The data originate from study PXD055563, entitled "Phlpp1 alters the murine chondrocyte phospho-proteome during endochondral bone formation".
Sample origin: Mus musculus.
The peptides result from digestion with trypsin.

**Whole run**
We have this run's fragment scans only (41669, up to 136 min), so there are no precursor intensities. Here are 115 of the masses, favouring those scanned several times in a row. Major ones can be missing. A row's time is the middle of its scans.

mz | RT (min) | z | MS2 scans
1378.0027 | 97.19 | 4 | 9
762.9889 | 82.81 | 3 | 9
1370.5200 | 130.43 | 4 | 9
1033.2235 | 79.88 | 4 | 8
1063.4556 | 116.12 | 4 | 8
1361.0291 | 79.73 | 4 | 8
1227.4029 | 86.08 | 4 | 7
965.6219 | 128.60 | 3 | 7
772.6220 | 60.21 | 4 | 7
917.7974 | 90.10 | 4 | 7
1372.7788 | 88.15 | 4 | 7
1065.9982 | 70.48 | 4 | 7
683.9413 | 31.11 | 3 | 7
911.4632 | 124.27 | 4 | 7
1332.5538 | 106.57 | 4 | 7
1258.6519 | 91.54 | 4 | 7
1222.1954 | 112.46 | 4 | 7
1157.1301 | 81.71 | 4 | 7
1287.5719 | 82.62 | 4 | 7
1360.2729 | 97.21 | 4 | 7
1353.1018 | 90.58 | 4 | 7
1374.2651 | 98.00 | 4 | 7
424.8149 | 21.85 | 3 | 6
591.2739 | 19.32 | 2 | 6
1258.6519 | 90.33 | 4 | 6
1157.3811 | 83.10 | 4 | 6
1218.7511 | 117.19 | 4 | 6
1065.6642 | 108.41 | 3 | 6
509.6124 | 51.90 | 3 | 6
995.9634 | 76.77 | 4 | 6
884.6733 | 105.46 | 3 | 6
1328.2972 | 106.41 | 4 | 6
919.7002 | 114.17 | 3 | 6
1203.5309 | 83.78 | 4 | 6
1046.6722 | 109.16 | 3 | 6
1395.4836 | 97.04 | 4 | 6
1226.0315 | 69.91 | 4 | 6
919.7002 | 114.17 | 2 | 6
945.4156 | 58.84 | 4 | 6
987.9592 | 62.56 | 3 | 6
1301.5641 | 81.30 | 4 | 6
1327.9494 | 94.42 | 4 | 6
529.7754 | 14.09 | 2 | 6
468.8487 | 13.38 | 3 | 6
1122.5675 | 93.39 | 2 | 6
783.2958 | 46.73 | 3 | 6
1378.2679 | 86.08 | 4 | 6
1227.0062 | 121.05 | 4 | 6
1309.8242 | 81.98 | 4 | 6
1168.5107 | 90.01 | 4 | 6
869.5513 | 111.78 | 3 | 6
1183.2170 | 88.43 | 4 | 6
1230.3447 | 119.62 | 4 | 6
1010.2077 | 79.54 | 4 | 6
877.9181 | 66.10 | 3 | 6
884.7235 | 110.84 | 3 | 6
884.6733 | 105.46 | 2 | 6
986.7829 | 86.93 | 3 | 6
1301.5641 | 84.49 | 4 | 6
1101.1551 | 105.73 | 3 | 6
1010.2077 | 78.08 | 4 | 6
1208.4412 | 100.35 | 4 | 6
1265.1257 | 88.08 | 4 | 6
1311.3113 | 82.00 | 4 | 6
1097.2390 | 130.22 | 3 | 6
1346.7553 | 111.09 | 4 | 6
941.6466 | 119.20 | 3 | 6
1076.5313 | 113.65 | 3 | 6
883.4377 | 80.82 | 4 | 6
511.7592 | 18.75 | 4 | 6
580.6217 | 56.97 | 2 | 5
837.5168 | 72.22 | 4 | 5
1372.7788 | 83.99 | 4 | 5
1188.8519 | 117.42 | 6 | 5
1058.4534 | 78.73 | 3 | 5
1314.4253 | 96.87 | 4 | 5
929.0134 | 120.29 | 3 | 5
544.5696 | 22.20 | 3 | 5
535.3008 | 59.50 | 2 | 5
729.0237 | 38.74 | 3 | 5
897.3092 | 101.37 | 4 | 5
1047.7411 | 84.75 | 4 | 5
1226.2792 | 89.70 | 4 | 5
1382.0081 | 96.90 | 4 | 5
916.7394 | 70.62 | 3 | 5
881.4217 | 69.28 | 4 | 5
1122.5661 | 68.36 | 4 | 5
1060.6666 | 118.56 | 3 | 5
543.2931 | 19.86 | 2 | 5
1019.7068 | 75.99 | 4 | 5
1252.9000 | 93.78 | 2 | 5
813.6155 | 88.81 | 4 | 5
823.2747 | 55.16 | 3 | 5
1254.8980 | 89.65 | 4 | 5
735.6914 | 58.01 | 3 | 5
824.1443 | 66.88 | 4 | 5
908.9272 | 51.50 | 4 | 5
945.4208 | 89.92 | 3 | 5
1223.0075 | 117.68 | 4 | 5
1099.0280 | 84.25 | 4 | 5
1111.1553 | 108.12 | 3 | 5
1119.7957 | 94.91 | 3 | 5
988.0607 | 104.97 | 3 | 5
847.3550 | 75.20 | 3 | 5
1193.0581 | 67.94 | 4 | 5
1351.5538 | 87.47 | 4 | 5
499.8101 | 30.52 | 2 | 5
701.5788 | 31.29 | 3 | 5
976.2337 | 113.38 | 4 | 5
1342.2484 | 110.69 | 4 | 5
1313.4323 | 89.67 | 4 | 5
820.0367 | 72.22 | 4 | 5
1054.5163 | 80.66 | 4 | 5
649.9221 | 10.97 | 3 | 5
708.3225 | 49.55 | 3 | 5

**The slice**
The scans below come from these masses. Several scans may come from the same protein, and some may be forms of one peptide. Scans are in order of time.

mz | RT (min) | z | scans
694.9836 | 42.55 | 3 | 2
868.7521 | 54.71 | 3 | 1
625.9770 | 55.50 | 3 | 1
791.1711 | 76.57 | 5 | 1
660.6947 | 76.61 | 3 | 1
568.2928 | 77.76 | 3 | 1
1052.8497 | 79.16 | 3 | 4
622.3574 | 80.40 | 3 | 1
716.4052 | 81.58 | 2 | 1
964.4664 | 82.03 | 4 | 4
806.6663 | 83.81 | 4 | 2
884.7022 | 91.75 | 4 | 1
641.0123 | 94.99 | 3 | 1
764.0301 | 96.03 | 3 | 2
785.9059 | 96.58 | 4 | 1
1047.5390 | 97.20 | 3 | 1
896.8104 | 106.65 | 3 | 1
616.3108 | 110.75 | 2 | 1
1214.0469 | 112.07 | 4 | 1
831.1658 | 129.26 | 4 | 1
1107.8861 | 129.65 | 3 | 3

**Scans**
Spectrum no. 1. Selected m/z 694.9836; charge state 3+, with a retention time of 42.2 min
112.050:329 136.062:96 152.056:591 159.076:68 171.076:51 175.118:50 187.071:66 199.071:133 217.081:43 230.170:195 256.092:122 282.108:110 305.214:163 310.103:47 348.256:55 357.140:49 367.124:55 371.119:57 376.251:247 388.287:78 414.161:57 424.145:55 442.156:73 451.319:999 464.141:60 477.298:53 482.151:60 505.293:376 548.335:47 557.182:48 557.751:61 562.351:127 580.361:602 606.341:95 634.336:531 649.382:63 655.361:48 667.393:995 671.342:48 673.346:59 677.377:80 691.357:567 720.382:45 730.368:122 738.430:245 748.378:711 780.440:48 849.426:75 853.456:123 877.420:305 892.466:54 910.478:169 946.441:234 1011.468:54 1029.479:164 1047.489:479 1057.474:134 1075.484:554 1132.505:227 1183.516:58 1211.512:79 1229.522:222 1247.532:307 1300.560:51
Top candidate: [+304.2071]-AEEGGES[+79.9663]EGDASEK[+304.2071]
Confidence: high, 99%
Fragment matches:
* 451.319 = y1+
* 580.361 = y2+
* 667.393 = y3+
* 738.430 = y4+
* 853.456 = y5+
* 910.478 = y6+
* 376.251 = b1+
* 505.293 = b2+
* 634.336 = b3+
* 691.357 = b4+
* 748.378 = b5+
* 877.420 = b6+
* 562.351 = y2-H2O+
* 649.382 = y3-H2O+
* 892.466 = y6-H2O+
* 673.346 = b4-H2O+
* 730.368 = b5-H2O+
* 946.441 = b7-H3PO4+
* 1075.484 = b8-H3PO4+
* 1132.505 = b9-H3PO4+
* 1247.532 = b10-H3PO4+
* 348.256 = a1+
* 477.298 = a2+
* 606.341 = a3+
* 720.382 = a5+
* 849.426 = a6+
* 159.076 = int AS
* 187.071 = int EG
* 199.071 = int SE-H2O
* 217.081 = int SE
* 305.214 = intact tag

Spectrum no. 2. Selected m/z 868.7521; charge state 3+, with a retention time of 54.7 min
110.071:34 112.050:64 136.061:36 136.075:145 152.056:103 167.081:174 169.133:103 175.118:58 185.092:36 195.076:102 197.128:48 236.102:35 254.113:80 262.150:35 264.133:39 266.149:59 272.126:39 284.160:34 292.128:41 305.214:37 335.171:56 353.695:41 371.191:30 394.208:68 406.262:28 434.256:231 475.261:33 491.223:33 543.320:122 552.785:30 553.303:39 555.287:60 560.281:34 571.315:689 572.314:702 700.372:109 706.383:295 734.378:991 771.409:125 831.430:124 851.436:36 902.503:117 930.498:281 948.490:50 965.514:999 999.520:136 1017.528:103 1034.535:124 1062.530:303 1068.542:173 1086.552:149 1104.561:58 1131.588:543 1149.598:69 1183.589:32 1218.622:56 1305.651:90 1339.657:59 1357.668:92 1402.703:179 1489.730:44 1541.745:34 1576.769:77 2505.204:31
Top candidate: [+304.2071]-EHYPVSSPSSPS[+79.9663]PPAQPGGVSR
Confidence: low, 50%
Next best: [+304.2071]-EHYPVSSPSS[+79.9663]PSPPAQPGGVSR (low, 40%)
Fragment matches (first sequence):
* 175.118 = y1+
* 262.150 = y2+
* 475.261 = y5+
* 572.314 = y6+
* 700.372 = y7+
* 771.409 = y8+
* 965.514 = y10+
* 434.256 = b1+
* 571.315 = b2+
* 734.378 = b3+
* 831.430 = b4+
* 930.498 = b5+
* 1017.528 = b6+
* 1104.561 = b7+
* 552.785 = b7++
* 555.287 = y6-NH3+
* 851.436 = y9-NH3+
* 948.490 = y10-NH3+
* 1034.535 = y11-H3PO4+
* 1131.588 = y12-H3PO4+
* 1218.622 = y13-H3PO4+
* 1305.651 = y14-H3PO4+
* 1402.703 = y15-H3PO4+
* 1489.730 = y16-H3PO4+
* 1576.769 = y17-H3PO4+
* 553.303 = b2-H2O+
* 999.520 = b6-H2O+
* 1086.552 = b7-H2O+
* 1357.668 = b10-H2O+
* 1541.745 = b12-H3PO4+
* 406.262 = a1+
* 543.320 = a2+
* 706.383 = a3+
* 902.503 = a5+
* 167.081 = int SP-H2O
* 169.133 = int PV-CO
* 185.092 = int SP
* 197.128 = int PV
* 266.149 = int PPA
* 284.160 = int PVS
* 371.191 = int PVSS
* 394.208 = int PPAQ
* 110.071 = imm(H)
* 136.075 = imm(Y)
* 305.214 = intact tag

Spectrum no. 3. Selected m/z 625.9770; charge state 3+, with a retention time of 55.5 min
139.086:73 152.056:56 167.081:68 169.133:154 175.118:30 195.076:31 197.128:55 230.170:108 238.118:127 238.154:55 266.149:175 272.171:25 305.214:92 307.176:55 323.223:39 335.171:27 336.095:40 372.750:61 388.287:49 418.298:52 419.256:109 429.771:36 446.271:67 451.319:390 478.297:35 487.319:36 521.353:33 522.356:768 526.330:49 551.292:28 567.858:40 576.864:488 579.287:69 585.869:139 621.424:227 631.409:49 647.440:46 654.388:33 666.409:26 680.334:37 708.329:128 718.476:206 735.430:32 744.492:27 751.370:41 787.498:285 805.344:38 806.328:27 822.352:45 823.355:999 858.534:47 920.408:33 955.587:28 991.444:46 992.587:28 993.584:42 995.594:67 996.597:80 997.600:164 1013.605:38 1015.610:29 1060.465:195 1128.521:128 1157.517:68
Top candidate: [+304.2071]-NC[+57.0215]EDPAS[+79.9663]PVAK[+304.2071]
Confidence: high, 99%
Fragment matches:
* 451.319 = y1+
* 522.356 = y2+
* 621.424 = y3+
* 718.476 = y4+
* 419.256 = b1+
* 579.287 = b2+
* 708.329 = b3+
* 823.355 = b4+
* 920.408 = b5+
* 991.444 = b6+
* 787.498 = y5-H3PO4+
* 858.534 = y6-H3PO4+
* 429.771 = y6-H3PO4++
* 955.587 = y7-H3PO4+
* 478.297 = y7-H3PO4++
* 805.344 = b4-H2O+
* 806.328 = b4-NH3+
* 1060.465 = b7-H3PO4+
* 1157.517 = b8-H3PO4+
* 551.292 = a2+
* 680.334 = a3+
* 169.133 = int PV-CO
* 197.128 = int PV
* 336.095 = int PAS[+79.9663]
* 305.214 = intact tag

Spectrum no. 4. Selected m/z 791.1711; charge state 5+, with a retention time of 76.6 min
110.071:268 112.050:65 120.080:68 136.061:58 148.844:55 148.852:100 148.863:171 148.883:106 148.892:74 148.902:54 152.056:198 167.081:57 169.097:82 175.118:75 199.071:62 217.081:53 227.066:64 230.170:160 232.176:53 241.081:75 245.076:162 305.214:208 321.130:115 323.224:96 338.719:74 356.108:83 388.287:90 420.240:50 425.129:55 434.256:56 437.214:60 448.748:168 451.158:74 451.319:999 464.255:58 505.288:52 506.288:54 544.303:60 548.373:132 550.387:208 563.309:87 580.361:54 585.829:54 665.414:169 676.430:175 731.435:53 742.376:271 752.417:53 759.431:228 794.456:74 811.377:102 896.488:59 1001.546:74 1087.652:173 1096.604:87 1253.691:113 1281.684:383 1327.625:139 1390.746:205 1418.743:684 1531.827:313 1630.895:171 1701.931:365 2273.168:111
Top candidate: unassigned

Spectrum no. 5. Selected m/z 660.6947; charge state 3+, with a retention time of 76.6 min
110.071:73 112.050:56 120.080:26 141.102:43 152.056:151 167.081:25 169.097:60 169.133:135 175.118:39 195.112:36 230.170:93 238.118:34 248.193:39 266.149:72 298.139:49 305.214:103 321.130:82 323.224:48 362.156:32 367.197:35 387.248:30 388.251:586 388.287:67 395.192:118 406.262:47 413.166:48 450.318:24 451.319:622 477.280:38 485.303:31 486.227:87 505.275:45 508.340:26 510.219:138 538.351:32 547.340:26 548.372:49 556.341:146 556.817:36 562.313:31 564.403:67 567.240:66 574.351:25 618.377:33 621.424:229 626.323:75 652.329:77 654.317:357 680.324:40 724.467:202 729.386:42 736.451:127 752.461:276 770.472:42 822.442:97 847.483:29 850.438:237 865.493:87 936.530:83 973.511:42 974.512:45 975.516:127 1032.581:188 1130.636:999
Top candidate: [+304.2071]-T[+79.9663]PAPVPPAEDGIK[+304.2071]
Confidence: high, 99%
Fragment matches:
* 451.319 = y1+
* 564.403 = y2+
* 621.424 = y3+
* 736.451 = y4+
* 865.493 = y5+
* 936.530 = y6+
* 1130.636 = y8+
* 486.227 = b1+
* 654.317 = b3+
* 850.438 = b5+
* 847.483 = y5-H2O+
* 556.817 = y8-H2O++
* 485.303 = b2-H3PO4+
* 556.341 = b3-H3PO4+
* 752.461 = b5-H3PO4+
* 626.323 = a3+
* 822.442 = a5+
* 141.102 = int PA-CO
* 169.097 = int PA
* 195.112 = int PP
* 266.149 = int PAP
* 298.139 = int PAE
* 395.192 = int PPAE
* 413.166 = int PAED
* 510.219 = int PPAED
* 567.240 = int PPAEDG
* 305.214 = intact tag

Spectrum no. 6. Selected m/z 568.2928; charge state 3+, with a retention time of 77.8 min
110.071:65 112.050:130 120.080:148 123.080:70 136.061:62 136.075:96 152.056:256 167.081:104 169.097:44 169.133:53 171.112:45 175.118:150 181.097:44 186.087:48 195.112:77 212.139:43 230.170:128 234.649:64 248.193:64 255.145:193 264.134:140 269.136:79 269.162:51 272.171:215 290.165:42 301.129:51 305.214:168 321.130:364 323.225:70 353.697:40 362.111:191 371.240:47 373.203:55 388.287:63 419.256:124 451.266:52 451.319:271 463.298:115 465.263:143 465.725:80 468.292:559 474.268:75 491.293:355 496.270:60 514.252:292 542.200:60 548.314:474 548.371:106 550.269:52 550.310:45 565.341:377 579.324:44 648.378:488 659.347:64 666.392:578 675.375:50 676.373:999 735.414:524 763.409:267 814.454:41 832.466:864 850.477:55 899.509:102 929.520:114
Top candidate: [+304.2071]-WGQPPS[+79.9663]PTPVPR
Confidence: fairly high, 90%
Next best: [+304.2071]-WGQPPSPT[+79.9663]PVPR (very low, 5%)
Fragment matches (first sequence):
* 175.118 = y1+
* 272.171 = y2+
* 371.240 = y3+
* 468.292 = y4+
* 234.649 = y4++
* 666.392 = y6+
* 465.725 = y8++
* 514.252 = y9++
* 491.293 = b1+
* 548.314 = b2+
* 676.373 = b3+
* 255.145 = y2-NH3+
* 451.266 = y4-NH3+
* 735.414 = y7-H3PO4+
* 832.466 = y8-H3PO4+
* 929.520 = y9-H3PO4+
* 465.263 = y9-H3PO4++
* 659.347 = b3-NH3+
* 463.298 = a1+
* 648.378 = a3+
* 186.087 = int GQ
* 195.112 = int PP
* 362.111 = int PPS[+79.9663]
* 305.214 = intact tag

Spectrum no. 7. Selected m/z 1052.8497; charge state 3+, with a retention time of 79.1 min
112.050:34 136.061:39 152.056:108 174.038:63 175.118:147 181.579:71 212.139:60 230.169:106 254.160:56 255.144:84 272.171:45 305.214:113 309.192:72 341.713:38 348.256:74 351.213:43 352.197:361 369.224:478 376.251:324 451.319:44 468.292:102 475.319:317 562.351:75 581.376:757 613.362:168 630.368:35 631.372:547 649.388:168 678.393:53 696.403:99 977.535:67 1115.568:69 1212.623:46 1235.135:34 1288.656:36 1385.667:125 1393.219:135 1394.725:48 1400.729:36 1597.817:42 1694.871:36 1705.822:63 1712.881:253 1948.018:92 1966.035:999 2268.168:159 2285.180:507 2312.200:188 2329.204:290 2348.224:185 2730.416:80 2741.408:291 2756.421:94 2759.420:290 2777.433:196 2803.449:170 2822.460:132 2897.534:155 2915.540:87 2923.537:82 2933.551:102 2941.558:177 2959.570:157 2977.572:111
Top candidate: [+304.2071]-AVSSPPTSPRPGSAATISSS[+79.9663]AS[+79.9663]N[+0.9840]IVPPR
Confidence: very low, 30%
Next best: [+304.2071]-AVSS[+79.9663]PPTS[+79.9663]PRPGSAATISSSASNIVPPR selected as M+1 (very low, 25%); [+304.2071]-AVSSPPT[+79.9663]S[+79.9663]PRPGSAATISSSASNIVPPR selected as M+1 (very low, 15%)
Fragment matches (first sequence):
* 175.118 = y1+
* 272.171 = y2+
* 369.224 = y3+
* 468.292 = y4+
* 581.376 = y5+
* 696.403 = y6+
* 376.251 = b1+
* 475.319 = b2+
* 562.351 = b3+
* 649.388 = b4+
* 254.160 = y2-H2O+
* 255.144 = y2-NH3+
* 351.213 = y3-H2O+
* 352.197 = y3-NH3+
* 631.372 = b4-H2O+
* 348.256 = a1+
* 305.214 = intact tag

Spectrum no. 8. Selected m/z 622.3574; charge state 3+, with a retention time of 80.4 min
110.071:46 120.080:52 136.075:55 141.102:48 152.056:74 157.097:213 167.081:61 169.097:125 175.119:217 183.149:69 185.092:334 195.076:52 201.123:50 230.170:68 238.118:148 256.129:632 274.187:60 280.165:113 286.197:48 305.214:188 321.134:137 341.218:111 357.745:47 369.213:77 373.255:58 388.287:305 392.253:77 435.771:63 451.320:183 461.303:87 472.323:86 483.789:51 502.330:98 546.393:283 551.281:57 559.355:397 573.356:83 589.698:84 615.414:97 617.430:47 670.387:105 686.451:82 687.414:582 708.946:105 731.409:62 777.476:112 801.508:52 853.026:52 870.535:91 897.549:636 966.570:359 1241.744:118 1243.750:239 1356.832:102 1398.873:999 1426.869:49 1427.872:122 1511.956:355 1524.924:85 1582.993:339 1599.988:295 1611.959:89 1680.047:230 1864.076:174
Top candidate: [+304.2071]-AK[+304.2071]LMSS[+79.9663]SVVVR
Confidence: low, 40%
Next best: [+304.2071]-AK[+304.2071]LMS[+79.9663]SSVVVR (very low, 35%)
Fragment matches (first sequence):
* 175.119 = y1+
* 274.187 = y2+
* 373.255 = y3+
* 472.323 = y4+
* 559.355 = y5+
* 589.698 = parent-H3PO4+++
* 305.214 = intact tag

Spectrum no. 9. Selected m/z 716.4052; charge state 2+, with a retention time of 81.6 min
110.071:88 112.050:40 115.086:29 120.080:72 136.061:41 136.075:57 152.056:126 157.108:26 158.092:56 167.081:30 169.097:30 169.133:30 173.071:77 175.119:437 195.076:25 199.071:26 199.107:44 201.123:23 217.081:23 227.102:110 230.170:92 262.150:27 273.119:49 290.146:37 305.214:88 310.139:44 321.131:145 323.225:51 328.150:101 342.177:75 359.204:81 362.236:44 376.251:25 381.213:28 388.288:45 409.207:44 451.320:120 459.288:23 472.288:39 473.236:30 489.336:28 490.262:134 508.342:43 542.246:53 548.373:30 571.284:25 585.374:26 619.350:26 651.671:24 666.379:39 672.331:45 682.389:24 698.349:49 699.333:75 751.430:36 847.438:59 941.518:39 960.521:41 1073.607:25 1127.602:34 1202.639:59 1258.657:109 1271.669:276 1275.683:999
Top candidate: [+304.2071]-WQNNLLPSR
Confidence: high, 99%
Fragment matches:
* 175.119 = y1+
* 262.150 = y2+
* 359.204 = y3+
* 472.288 = y4+
* 585.374 = y5+
* 941.518 = y8+
* 619.350 = b2+
* 847.438 = b4+
* 960.521 = b5+
* 1073.607 = b6+
* 157.108 = y1-H2O+
* 158.092 = y1-NH3+
* 342.177 = y3-NH3+
* 682.389 = y6-NH3+
* 305.214 = intact tag

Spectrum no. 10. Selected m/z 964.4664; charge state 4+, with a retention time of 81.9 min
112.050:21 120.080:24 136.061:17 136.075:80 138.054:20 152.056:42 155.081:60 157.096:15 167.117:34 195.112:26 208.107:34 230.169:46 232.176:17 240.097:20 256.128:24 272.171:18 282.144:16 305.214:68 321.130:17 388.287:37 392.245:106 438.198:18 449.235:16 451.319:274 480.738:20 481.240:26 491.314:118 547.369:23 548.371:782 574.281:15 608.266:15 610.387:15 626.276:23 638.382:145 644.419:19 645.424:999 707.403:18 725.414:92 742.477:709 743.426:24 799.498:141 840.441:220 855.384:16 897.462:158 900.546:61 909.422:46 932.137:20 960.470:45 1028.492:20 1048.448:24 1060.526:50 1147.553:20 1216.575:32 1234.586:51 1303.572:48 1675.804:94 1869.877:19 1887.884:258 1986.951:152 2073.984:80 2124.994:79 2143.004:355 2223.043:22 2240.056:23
Top candidate: [+304.2071]-SVFSN[+0.9840]GYSSPGMRPDVS[+79.9663]SPPSSSSTATGPPPK[+304.2071]
Confidence: fairly high, 90%
Fragment matches:
* 451.319 = y1+
* 548.371 = y2+
* 645.424 = y3+
* 742.477 = y4+
* 799.498 = y5+
* 900.546 = y6+
* 392.245 = b1+
* 491.314 = b2+
* 638.382 = b3+
* 725.414 = b4+
* 840.441 = b5+
* 897.462 = b6+
* 1060.526 = b7+
* 1147.553 = b8+
* 1234.586 = b9+
* 1675.804 = b13+
* 1887.884 = b15+
* 1986.951 = b16+
* 707.403 = b4-H2O+
* 1216.575 = b9-H2O+
* 1869.877 = b15-H2O+
* 1028.492 = b17-H3PO4++
* 2143.004 = b18-H3PO4+
* 2240.056 = b19-H3PO4+
* 610.387 = a3+
* 155.081 = int PG
* 167.117 = int PP-CO
* 195.112 = int PP
* 256.128 = int TGP
* 282.144 = int SPP
* 120.080 = imm(F)
* 136.075 = imm(Y)
* 305.214 = intact tag

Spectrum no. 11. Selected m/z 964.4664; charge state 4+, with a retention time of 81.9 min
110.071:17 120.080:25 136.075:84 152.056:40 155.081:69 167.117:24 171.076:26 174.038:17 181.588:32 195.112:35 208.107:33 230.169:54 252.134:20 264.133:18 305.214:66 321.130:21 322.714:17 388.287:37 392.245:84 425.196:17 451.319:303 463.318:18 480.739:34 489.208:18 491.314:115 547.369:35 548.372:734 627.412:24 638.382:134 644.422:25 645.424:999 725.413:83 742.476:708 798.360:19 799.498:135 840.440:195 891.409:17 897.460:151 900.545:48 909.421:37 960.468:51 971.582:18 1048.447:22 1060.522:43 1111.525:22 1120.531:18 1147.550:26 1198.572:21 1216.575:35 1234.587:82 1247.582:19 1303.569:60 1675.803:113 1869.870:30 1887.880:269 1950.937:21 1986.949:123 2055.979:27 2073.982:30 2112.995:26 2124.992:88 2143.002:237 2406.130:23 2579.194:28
The same precursor as scan 10 and at about the same time. A modification may sit on another residue here, which would move the fragments between the two sites. Recurring here: that scan's b5+, b6+, y1+, y2+, y3+, y4+, y5+ and y6+.
Top candidate: [+304.2071]-SVFSN[+0.9840]GY[+79.9663]SSPGMRPDVSSPPSSSSTATGPPPK[+304.2071]
Confidence: fairly high, 90%
Fragment matches:
* 451.319 = y1+
* 548.372 = y2+
* 645.424 = y3+
* 742.476 = y4+
* 799.498 = y5+
* 900.545 = y6+
* 971.582 = y7+
* 392.245 = b1+
* 491.314 = b2+
* 638.382 = b3+
* 725.413 = b4+
* 840.440 = b5+
* 897.460 = b6+
* 627.412 = y3-H2O+
* 463.318 = a2+
* 155.081 = int PG
* 167.117 = int PP-CO
* 195.112 = int PP
* 252.134 = int GPP
* 120.080 = imm(F)
* 136.075 = imm(Y)
* 305.214 = intact tag

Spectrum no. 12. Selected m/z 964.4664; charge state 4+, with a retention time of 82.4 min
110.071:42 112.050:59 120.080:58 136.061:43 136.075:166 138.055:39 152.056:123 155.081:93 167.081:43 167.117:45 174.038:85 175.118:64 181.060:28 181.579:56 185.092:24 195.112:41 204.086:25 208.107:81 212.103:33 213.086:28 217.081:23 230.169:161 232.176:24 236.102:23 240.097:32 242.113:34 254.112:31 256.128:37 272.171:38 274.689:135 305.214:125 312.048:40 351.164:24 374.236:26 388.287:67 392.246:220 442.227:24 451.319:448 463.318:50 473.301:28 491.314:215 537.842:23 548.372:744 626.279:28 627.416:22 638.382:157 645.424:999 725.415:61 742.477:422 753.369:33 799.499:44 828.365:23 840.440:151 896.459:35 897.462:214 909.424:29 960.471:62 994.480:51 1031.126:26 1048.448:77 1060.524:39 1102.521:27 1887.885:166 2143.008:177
Same precursor as scan 10 and at about the same time. A modification may sit on another residue here, which would move the fragments between the two sites. The peaks in common include scan 10's b4+, b5+, b6+, y1+, y2+, y3+, y4+ and y5+.
Top candidate: [+304.2071]-SVFSN[+0.9840]GY[+79.9663]SSPGMRPDVSSPPSSSSTATGPPPK[+304.2071]
Confidence: fairly high, 90%
Fragment matches:
* 451.319 = y1+
* 548.372 = y2+
* 274.689 = y2++
* 645.424 = y3+
* 742.477 = y4+
* 799.499 = y5+
* 392.246 = b1+
* 491.314 = b2+
* 638.382 = b3+
* 725.415 = b4+
* 840.440 = b5+
* 897.462 = b6+
* 627.416 = y3-H2O+
* 473.301 = b2-H2O+
* 463.318 = a2+
* 155.081 = int PG
* 167.081 = int SP-H2O
* 167.117 = int PP-CO
* 185.092 = int SP
* 195.112 = int PP
* 213.086 = int PD
* 242.113 = int SPG
* 256.128 = int TGP
* 120.080 = imm(F)
* 136.075 = imm(Y)
* 305.214 = intact tag

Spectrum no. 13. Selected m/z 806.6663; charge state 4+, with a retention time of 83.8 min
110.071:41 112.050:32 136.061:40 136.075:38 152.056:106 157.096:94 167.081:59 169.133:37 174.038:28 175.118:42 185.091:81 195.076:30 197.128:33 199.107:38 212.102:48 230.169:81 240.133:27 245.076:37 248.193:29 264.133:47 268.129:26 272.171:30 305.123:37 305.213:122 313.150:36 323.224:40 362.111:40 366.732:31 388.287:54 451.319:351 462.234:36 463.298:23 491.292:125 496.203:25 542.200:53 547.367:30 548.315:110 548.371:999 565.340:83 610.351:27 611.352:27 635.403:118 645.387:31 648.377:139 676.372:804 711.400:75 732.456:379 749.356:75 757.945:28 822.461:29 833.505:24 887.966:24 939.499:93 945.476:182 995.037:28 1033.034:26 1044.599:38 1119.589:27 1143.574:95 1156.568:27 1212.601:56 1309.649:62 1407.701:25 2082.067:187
Against scan 6, the neutral mass is about 1520.78 Da heavier. Shared peaks include scan 6's b1+, b2+ and b3+. Moved by the same mass, divided by the ion's charge: scan 6's y4++ to 995.037 (y16++ here).
Top candidate: [+304.2071]-WGQPPS[+79.9663]PTPVPRPPDADPNTPSPK[+304.2071]
Confidence: medium, 75%
Next best: [+304.2071]-WGQPPSPT[+79.9663]PVPRPPDADPNTPSPK[+304.2071] (very low, 20%)
Fragment matches (first sequence):
* 451.319 = y1+
* 548.371 = y2+
* 635.403 = y3+
* 732.456 = y4+
* 366.732 = y4++
* 833.505 = y5+
* 1044.599 = y7+
* 995.037 = y16++
* 491.292 = b1+
* 548.315 = b2+
* 676.372 = b3+
* 887.966 = y14-H2O++
* 939.499 = b6-H3PO4+
* 2082.067 = b17-H3PO4+
* 463.298 = a1+
* 648.377 = a3+
* 157.096 = int PS-CO
* 167.081 = int PS-H2O
* 169.133 = int PV-CO
* 185.091 = int PS
* 197.128 = int PV
* 199.107 = int PT
* 212.102 = int PN
* 313.150 = int PNT
* 362.111 = int PPS[+79.9663]
* 496.203 = int PPDAD
* 305.213 = intact tag

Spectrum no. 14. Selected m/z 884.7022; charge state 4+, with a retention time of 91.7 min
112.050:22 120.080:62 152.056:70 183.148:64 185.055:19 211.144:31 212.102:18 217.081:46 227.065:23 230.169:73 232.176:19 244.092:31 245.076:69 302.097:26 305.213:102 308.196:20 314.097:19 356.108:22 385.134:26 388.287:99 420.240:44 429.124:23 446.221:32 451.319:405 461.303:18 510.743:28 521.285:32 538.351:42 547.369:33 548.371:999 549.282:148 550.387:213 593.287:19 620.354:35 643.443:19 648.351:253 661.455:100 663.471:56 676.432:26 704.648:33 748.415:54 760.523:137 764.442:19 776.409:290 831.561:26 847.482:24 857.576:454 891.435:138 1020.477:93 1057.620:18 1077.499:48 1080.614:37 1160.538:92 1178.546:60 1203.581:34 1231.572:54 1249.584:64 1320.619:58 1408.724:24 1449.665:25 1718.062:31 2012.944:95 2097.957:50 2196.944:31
Top candidate: [+304.2071]-DEVQN[+0.9840]EGT[+79.9663]AAESDSPLK[+304.2071]EDGLLPK[+304.2071]
Confidence: fairly high, 90%
Fragment matches:
* 451.319 = y1+
* 548.371 = y2+
* 661.455 = y3+
* 831.561 = y5+
* 1718.062 = y10+
* 420.240 = b1+
* 549.282 = b2+
* 648.351 = b3+
* 776.409 = b4+
* 891.435 = b5+
* 1020.477 = b6+
* 1077.499 = b7+
* 643.443 = y3-H2O+
* 1057.620 = y7-H2O+
* 1160.538 = b8-H3PO4+
* 1231.572 = b9-H3PO4+
* 521.285 = a2+
* 620.354 = a3+
* 748.415 = a4+
* 183.148 = int PL-CO
* 211.144 = int PL
* 217.081 = int ES
* 227.065 = int N[+0.9840]E-H2O
* 244.092 = int QN[+0.9840]
* 245.076 = int N[+0.9840]E
* 302.097 = int N[+0.9840]EG
* 305.213 = intact tag

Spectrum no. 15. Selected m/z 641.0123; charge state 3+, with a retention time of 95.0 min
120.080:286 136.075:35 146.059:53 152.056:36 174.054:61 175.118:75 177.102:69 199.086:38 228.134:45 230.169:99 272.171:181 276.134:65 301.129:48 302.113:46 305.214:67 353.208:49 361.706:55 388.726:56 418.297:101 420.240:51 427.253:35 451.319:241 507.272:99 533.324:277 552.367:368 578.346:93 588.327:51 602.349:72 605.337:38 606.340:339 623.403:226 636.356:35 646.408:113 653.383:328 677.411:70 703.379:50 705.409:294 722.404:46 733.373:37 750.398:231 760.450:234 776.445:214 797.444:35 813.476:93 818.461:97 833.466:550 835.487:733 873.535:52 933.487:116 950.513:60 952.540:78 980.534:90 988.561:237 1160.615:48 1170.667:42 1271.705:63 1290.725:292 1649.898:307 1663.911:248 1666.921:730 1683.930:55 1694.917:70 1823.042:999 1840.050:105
Top candidate: [+304.2071]-IDLNLDIS[+79.9663]PQRPR
Confidence: high, 99%
Fragment matches:
* 175.118 = y1+
* 272.171 = y2+
* 653.383 = y5+
* 418.297 = b1+
* 533.324 = b2+
* 646.408 = b3+
* 760.450 = b4+
* 873.535 = b5+
* 988.561 = b6+
* 636.356 = y5-NH3+
* 722.404 = y6-H3PO4+
* 361.706 = y6-H3PO4++
* 835.487 = y7-H3PO4+
* 950.513 = y8-H3PO4+
* 1290.725 = y11-H3PO4+
* 703.379 = y12-H3PO4++
* 1170.667 = b8-H3PO4+
* 776.445 = b11-H3PO4++
* 305.214 = intact tag

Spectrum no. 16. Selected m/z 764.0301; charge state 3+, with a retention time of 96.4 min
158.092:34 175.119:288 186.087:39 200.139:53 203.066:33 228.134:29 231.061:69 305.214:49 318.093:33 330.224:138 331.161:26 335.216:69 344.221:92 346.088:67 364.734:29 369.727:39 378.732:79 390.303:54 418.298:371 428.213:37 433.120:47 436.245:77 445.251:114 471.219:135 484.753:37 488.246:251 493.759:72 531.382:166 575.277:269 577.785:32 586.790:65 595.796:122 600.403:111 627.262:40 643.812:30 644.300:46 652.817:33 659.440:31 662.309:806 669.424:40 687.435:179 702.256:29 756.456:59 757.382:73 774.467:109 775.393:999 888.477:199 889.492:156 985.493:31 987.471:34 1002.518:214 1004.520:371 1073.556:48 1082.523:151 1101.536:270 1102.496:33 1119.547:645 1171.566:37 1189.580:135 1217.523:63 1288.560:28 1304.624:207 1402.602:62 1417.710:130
Top candidate: [+304.2071]-LLS[+79.9663]SSDDDANILSSPTDR
Confidence: medium, 70%
Next best: [+304.2071]-LLSS[+79.9663]SDDDANILSSPTDR (very low, 25%)
Fragment matches (first sequence):
* 175.119 = y1+
* 488.246 = y4+
* 575.277 = y5+
* 662.309 = y6+
* 775.393 = y7+
* 888.477 = y8+
* 1002.518 = y9+
* 1073.556 = y10+
* 418.298 = b1+
* 531.382 = b2+
* 987.471 = b6+
* 1102.496 = b7+
* 1217.523 = b8+
* 1288.560 = b9+
* 1402.602 = b10+
* 158.092 = y1-NH3+
* 471.219 = y4-NH3+
* 644.300 = y6-H2O+
* 757.382 = y7-H2O+
* 985.493 = y9-NH3+
* 1171.566 = y11-NH3+
* 600.403 = b3-H3PO4+
* 687.435 = b4-H3PO4+
* 774.467 = b5-H3PO4+
* 889.492 = b6-H3PO4+
* 1004.520 = b7-H3PO4+
* 1119.547 = b8-H3PO4+
* 1304.624 = b10-H3PO4+
* 1417.710 = b11-H3PO4+
* 390.303 = a1+
* 186.087 = int AN
* 200.139 = int NI-CO
* 203.066 = int SD
* 228.134 = int NI
* 231.061 = int DD
* 318.093 = int SDD
* 346.088 = int DDD
* 433.120 = int SDDD
* 305.214 = intact tag

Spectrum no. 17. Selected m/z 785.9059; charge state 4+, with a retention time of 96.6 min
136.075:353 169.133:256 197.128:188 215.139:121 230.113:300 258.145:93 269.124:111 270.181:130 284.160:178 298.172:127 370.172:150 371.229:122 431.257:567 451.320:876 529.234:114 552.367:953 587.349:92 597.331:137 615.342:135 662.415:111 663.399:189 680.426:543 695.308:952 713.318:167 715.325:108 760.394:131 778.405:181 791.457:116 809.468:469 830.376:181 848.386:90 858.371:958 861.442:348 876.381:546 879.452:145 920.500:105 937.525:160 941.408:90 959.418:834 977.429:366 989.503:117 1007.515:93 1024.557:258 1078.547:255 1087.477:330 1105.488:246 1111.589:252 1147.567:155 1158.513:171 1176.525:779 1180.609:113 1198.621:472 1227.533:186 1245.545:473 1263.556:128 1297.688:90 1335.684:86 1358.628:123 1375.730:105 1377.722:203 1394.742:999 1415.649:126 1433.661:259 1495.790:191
Top candidate: [+304.2071]-GS[+79.9663]PSYTQASLGVLTPVSSSQEQTK[+304.2071]
Confidence: high, 99%
Fragment matches:
* 451.320 = y1+
* 552.367 = y2+
* 680.426 = y3+
* 809.468 = y4+
* 937.525 = y5+
* 1024.557 = y6+
* 1111.589 = y7+
* 1198.621 = y8+
* 1297.688 = y9+
* 1394.742 = y10+
* 1495.790 = y11+
* 529.234 = b2+
* 713.318 = b4+
* 876.381 = b5+
* 977.429 = b6+
* 1105.488 = b7+
* 1176.525 = b8+
* 1263.556 = b9+
* 1433.661 = b11+
* 662.415 = y3-H2O+
* 663.399 = y3-NH3+
* 791.457 = y4-H2O+
* 920.500 = y5-NH3+
* 1180.609 = y8-H2O+
* 1377.722 = y10-NH3+
* 431.257 = b2-H3PO4+
* 615.342 = b4-H3PO4+
* 695.308 = b4-H2O+
* 778.405 = b5-H3PO4+
* 858.371 = b5-H2O+
* 879.452 = b6-H3PO4+
* 959.418 = b6-H2O+
* 1007.515 = b7-H3PO4+
* 1087.477 = b7-H2O+
* 1078.547 = b8-H3PO4+
* 1158.513 = b8-H2O+
* 1245.545 = b9-H2O+
* 1358.628 = b10-H2O+
* 1335.684 = b11-H3PO4+
* 1415.649 = b11-H2O+
* 848.386 = a5+
* 169.133 = int PV-CO
* 197.128 = int PV
* 215.139 = int LT
* 230.113 = int TQ
* 258.145 = int SLG
* 270.181 = int LGV
* 284.160 = int PVS
* 371.229 = int GVLT
* 136.075 = imm(Y)

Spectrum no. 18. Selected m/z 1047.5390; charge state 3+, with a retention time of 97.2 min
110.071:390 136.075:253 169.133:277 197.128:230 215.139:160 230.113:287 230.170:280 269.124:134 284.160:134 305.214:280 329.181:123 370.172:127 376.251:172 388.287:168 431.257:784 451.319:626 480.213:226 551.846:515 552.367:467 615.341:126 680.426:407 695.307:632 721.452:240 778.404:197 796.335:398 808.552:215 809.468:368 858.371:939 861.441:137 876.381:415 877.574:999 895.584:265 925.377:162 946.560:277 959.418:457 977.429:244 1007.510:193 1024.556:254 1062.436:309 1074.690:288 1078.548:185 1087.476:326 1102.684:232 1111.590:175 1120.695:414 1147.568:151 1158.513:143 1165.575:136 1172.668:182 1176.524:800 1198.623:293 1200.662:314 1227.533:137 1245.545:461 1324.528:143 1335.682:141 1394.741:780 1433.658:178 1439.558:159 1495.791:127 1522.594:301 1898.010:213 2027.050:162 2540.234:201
The same neutral mass as scan 17, at another charge. Recurring here: scan 17's y2+, y3+, y4+, y6+, y7+, y8+, y10+ and y11+.
Top candidate: [+304.2071]-GS[+79.9663]PSYTQASLGVLTPVSSSQEQTK[+304.2071]
Confidence: high, 99%
Fragment matches:
* 451.319 = y1+
* 552.367 = y2+
* 680.426 = y3+
* 809.468 = y4+
* 1024.556 = y6+
* 1111.590 = y7+
* 1198.623 = y8+
* 1394.741 = y10+
* 1495.791 = y11+
* 876.381 = b5+
* 977.429 = b6+
* 1176.524 = b8+
* 1433.658 = b11+
* 431.257 = b2-H3PO4+
* 615.341 = b4-H3PO4+
* 695.307 = b4-H2O+
* 778.404 = b5-H3PO4+
* 858.371 = b5-H2O+
* 959.418 = b6-H2O+
* 1007.510 = b7-H3PO4+
* 1087.476 = b7-H2O+
* 1078.548 = b8-H3PO4+
* 1158.513 = b8-H2O+
* 1165.575 = b9-H3PO4+
* 1245.545 = b9-H2O+
* 1335.682 = b11-H3PO4+
* 169.133 = int PV-CO
* 197.128 = int PV
* 215.139 = int LT
* 230.113 = int TQ
* 284.160 = int PVS
* 329.181 = int ASLG
* 136.075 = imm(Y)
* 305.214 = intact tag

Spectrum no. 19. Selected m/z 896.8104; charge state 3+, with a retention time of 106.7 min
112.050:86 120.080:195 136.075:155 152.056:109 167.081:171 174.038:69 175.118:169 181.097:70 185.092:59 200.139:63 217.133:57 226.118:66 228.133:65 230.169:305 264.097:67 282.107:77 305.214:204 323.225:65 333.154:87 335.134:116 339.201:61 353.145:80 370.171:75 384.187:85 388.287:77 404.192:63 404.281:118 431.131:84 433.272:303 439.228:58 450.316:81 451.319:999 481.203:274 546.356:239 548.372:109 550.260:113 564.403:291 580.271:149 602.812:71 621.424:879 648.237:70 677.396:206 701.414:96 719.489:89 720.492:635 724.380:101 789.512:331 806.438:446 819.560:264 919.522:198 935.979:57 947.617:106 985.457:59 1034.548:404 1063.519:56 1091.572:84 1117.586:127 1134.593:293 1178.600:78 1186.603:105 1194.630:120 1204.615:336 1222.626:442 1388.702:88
Top candidate: [+304.2071]-QLMELDTSPS[+79.9663]PSAQVVGLK[+304.2071]
Confidence: low, 45%
Next best: [+304.2071]-QLMELDTS[+79.9663]PSPSAQVVGLK[+304.2071] (very low, 30%); [+304.2071]-QLMELDTSPSPS[+79.9663]AQVVGLK[+304.2071] (very low, 10%); [+304.2071]-QLMELDT[+79.9663]SPSPSAQVVGLK[+304.2071] (very low, 10%)
Fragment matches (first sequence):
* 451.319 = y1+
* 564.403 = y2+
* 621.424 = y3+
* 720.492 = y4+
* 819.560 = y5+
* 947.617 = y6+
* 433.272 = b1+
* 546.356 = b2+
* 677.396 = b3+
* 806.438 = b4+
* 919.522 = b5+
* 1034.548 = b6+
* 1222.626 = b8+
* 1063.519 = y17-NH3++
* 1117.586 = b7-H2O+
* 1204.615 = b8-H2O+
* 1388.702 = b10-H3PO4+
* 1194.630 = a8+
* 167.081 = int SP-H2O
* 185.092 = int SP
* 200.139 = int QV-CO
* 228.133 = int QV
* 384.187 = int PSAQ
* 648.237 = int PS[+79.9663]PSAQ
* 305.214 = intact tag

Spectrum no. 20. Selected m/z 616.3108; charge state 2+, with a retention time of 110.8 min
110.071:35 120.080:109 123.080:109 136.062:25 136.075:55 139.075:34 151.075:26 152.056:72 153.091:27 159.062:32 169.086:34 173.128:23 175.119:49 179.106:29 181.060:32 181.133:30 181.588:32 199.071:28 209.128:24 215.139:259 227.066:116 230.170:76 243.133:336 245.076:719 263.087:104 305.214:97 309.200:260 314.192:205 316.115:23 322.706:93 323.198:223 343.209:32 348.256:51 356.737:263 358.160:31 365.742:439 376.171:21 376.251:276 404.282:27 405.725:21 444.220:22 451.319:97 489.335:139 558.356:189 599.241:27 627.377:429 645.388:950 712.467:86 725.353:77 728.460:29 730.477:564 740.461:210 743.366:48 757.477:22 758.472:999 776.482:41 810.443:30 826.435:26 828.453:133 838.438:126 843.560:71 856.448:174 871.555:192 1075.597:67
Top candidate: [+304.2071]-ALS[+79.9663]SILED
Confidence: high, 98%
Fragment matches:
* 263.087 = y2+
* 376.171 = y3+
* 376.251 = b1+
* 489.335 = b2+
* 743.366 = b4+
* 856.448 = b5+
* 245.076 = y2-H2O+
* 358.160 = y3-H2O+
* 558.356 = b3-H3PO4+
* 645.388 = b4-H3PO4+
* 725.353 = b4-H2O+
* 758.472 = b5-H3PO4+
* 838.438 = b5-H2O+
* 871.555 = b6-H3PO4+
* 348.256 = a1+
* 828.453 = a5+
* 215.139 = int LE-CO
* 243.133 = int LE
* 305.214 = intact tag

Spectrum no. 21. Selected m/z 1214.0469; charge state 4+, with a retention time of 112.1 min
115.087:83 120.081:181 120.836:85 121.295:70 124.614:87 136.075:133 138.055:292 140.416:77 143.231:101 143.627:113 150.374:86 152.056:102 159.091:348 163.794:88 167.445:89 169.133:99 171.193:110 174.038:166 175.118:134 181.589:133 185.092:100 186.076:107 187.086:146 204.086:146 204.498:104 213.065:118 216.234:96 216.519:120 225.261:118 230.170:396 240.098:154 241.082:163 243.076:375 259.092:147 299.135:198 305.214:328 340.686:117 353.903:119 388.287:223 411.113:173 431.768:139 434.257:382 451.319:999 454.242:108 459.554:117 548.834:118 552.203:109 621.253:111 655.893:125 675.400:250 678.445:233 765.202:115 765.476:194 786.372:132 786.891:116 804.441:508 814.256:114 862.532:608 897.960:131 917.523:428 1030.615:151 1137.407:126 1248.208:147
Top candidate: [+304.2071]-ELQELLIDGREEEEEEEEC[+57.0215]EDSDDDGGGWIT[+79.9663]PSNIK[+304.2071]
Confidence: medium, 65%
Next best: [+304.2071]-ELQELLIDGREEEEEEEEC[+57.0215]EDS[+79.9663]DDDGGGWITPSNIK[+304.2071] (very low, 25%)
Fragment matches (first sequence):
* 451.319 = y1+
* 678.445 = y3+
* 765.476 = y4+
* 862.532 = y5+
* 431.768 = y5++
* 434.257 = b1+
* 675.400 = b3+
* 804.441 = b4+
* 917.523 = b5+
* 1030.615 = b6+
* 299.135 = int PSN
* 159.091 = imm(W)
* 305.214 = intact tag

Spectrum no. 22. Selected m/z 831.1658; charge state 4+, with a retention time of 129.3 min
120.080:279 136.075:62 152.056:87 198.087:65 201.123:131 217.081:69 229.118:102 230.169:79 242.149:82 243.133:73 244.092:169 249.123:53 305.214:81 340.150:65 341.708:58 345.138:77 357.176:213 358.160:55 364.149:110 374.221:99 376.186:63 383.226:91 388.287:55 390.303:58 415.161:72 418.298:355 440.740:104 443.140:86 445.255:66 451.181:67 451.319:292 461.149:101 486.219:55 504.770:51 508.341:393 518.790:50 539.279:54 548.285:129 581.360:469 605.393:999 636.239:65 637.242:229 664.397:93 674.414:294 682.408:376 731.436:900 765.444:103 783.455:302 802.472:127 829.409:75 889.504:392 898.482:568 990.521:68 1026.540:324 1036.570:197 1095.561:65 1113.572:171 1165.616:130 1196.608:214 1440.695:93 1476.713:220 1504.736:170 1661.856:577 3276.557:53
Top candidate: [+304.2071]-LYTTDQSTFDILQDLEFSAGS[+79.9663]PGK[+304.2071]
Confidence: high, 99%
Fragment matches:
* 451.319 = y1+
* 508.341 = y2+
* 605.393 = y3+
* 829.409 = y5+
* 418.298 = b1+
* 581.360 = b2+
* 682.408 = b3+
* 783.455 = b4+
* 898.482 = b5+
* 1026.540 = b6+
* 1113.572 = b7+
* 1476.713 = b10+
* 674.414 = y4-H3PO4+
* 731.436 = y5-H3PO4+
* 802.472 = y6-H3PO4+
* 889.504 = y7-H3PO4+
* 445.255 = y7-H3PO4++
* 1036.570 = y8-H3PO4+
* 518.790 = y8-H3PO4++
* 1165.616 = y9-H3PO4+
* 664.397 = b3-H2O+
* 765.444 = b4-H2O+
* 1095.561 = b7-H2O+
* 1196.608 = b8-H2O+
* 390.303 = a1+
* 201.123 = int DI-CO
* 217.081 = int TD
* 229.118 = int DI
* 242.149 = int LQ
* 243.133 = int LE
* 244.092 = int DQ
* 249.123 = int TF
* 340.150 = int DLE-H2O
* 345.138 = int TDQ
* 357.176 = int LQD
* 358.160 = int DLE
* 364.149 = int TFD
* 376.186 = int FDI
* 451.181 = int STFD
* 486.219 = int QDLE
* 120.080 = imm(F)
* 136.075 = imm(Y)
* 305.214 = intact tag

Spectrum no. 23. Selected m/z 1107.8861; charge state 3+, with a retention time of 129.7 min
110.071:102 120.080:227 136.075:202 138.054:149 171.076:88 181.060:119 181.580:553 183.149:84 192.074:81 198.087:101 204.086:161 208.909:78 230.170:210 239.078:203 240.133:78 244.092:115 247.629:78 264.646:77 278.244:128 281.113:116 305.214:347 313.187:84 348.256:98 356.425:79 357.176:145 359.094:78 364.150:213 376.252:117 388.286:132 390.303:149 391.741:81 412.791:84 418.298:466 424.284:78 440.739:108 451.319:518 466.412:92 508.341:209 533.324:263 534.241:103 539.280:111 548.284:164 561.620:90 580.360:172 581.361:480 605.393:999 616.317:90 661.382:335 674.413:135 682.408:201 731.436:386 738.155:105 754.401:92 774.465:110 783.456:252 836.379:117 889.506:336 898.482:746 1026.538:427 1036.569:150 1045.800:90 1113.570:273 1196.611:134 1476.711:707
Same neutral mass as scan 22, in a different charge state and at about the same time. Recurring here: that scan's b4+, b5+, b6+, b7+, b10+, y1+, y2+ and y3+.
Top candidate: [+304.2071]-LYTTDQSTFDILQDLEFSAGS[+79.9663]PGK[+304.2071]
Confidence: high, 99%
Fragment matches:
* 451.319 = y1+
* 508.341 = y2+
* 605.393 = y3+
* 418.298 = b1+
* 581.361 = b2+
* 682.408 = b3+
* 783.456 = b4+
* 898.482 = b5+
* 1026.538 = b6+
* 1113.570 = b7+
* 1476.711 = b10+
* 674.413 = y4-H3PO4+
* 731.436 = y5-H3PO4+
* 889.506 = y7-H3PO4+
* 1036.569 = y8-H3PO4+
* 1196.611 = b8-H2O+
* 390.303 = a1+
* 244.092 = int DQ
* 357.176 = int LQD
* 364.150 = int TFD
* 120.080 = imm(F)
* 136.075 = imm(Y)
* 305.214 = intact tag

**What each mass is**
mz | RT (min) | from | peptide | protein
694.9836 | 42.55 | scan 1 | [+304.2071]-AEEGGES[+79.9663]EGDASEK[+304.2071] | Htatsf1
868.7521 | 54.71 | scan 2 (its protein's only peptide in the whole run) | [+304.2071]-EHYPVSSPSSPS[+79.9663]PPAQPGGVSR (site uncertain) | Ankrd17 (rests on one peptide)
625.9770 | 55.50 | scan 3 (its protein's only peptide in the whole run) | [+304.2071]-NC[+57.0215]EDPAS[+79.9663]PVAK[+304.2071] | Adat1 (rests on one peptide)
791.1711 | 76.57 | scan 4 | unknown | -
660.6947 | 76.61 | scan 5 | [+304.2071]-T[+79.9663]PAPVPPAEDGIK[+304.2071] | Chd4
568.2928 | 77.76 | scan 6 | [+304.2071]-WGQPPS[+79.9663]PTPVPR (site uncertain) | Chd4
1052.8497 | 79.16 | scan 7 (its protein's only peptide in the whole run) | [+304.2071]-AVSSPPTSPRPGSAATISSS[+79.9663]AS[+79.9663]N[+0.9840]IVPPR (only a guess) | Srp72, if the peptide is right (rests on one peptide)
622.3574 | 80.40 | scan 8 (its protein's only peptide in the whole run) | [+304.2071]-AK[+304.2071]LMSS[+79.9663]SVVVR (only a guess) | Bltp3b, if the peptide is right (rests on one peptide)
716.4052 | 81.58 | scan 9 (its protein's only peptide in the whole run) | [+304.2071]-WQNNLLPSR | Rps15a (rests on one peptide)
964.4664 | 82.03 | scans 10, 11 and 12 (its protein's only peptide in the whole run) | [+304.2071]-SVFSN[+0.9840]GYSSPGMRPDVS[+79.9663]SPPSSSSTATGPPPK[+304.2071] | Nr3c1 (rests on one peptide)
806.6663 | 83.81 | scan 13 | [+304.2071]-WGQPPS[+79.9663]PTPVPRPPDADPNTPSPK[+304.2071] (site uncertain) | Chd4
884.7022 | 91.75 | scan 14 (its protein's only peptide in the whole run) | [+304.2071]-DEVQN[+0.9840]EGT[+79.9663]AAESDSPLK[+304.2071]EDGLLPK[+304.2071] | Ccar2 (rests on one peptide)
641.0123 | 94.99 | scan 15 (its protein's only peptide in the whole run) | [+304.2071]-IDLNLDIS[+79.9663]PQRPR | Map2k7 (rests on one peptide)
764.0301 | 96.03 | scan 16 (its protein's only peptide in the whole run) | [+304.2071]-LLS[+79.9663]SSDDDANILSSPTDR (site uncertain) | Med24 (rests on one peptide)
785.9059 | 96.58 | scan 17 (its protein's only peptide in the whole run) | [+304.2071]-GS[+79.9663]PSYTQASLGVLTPVSSSQEQTK[+304.2071] | a variant or close relative of Trps1 (rests on one peptide)
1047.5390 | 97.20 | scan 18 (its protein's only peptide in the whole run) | [+304.2071]-GS[+79.9663]PSYTQASLGVLTPVSSSQEQTK[+304.2071] | a variant or close relative of Trps1 (rests on one peptide)
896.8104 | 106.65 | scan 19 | [+304.2071]-QLMELDTSPS[+79.9663]PSAQVVGLK[+304.2071] (site uncertain) | MKIAA0704 protein (Q6A012)
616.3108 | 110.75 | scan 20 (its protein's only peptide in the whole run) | [+304.2071]-ALS[+79.9663]SILED | Nop9 (rests on one peptide)
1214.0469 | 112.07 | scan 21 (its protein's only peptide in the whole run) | [+304.2071]-ELQELLIDGREEEEEEEEC[+57.0215]EDSDDDGGGWIT[+79.9663]PSNIK[+304.2071] (site uncertain) | Nob1 (rests on one peptide)
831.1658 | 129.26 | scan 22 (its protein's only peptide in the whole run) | [+304.2071]-LYTTDQSTFDILQDLEFSAGS[+79.9663]PGK[+304.2071] | Nr3c1 (rests on one peptide)
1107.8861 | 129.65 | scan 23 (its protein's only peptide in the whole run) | [+304.2071]-LYTTDQSTFDILQDLEFSAGS[+79.9663]PGK[+304.2071] | Nr3c1 (rests on one peptide)

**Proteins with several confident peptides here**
- Scans 5, 6 and 13: 3 peptides of Chromodomain-helicase-DNA-binding protein 4 (Chd4, Q6PDQ2). These scans cover residues 503-526 and 1546-1558 of its 1915 residues.
- Scans 10, 11, 12, 22 and 23: 2 peptides of Glucocorticoid receptor (Nr3c1, P06537). These scans cover residues 201-224 and 404-435 of its 792 residues.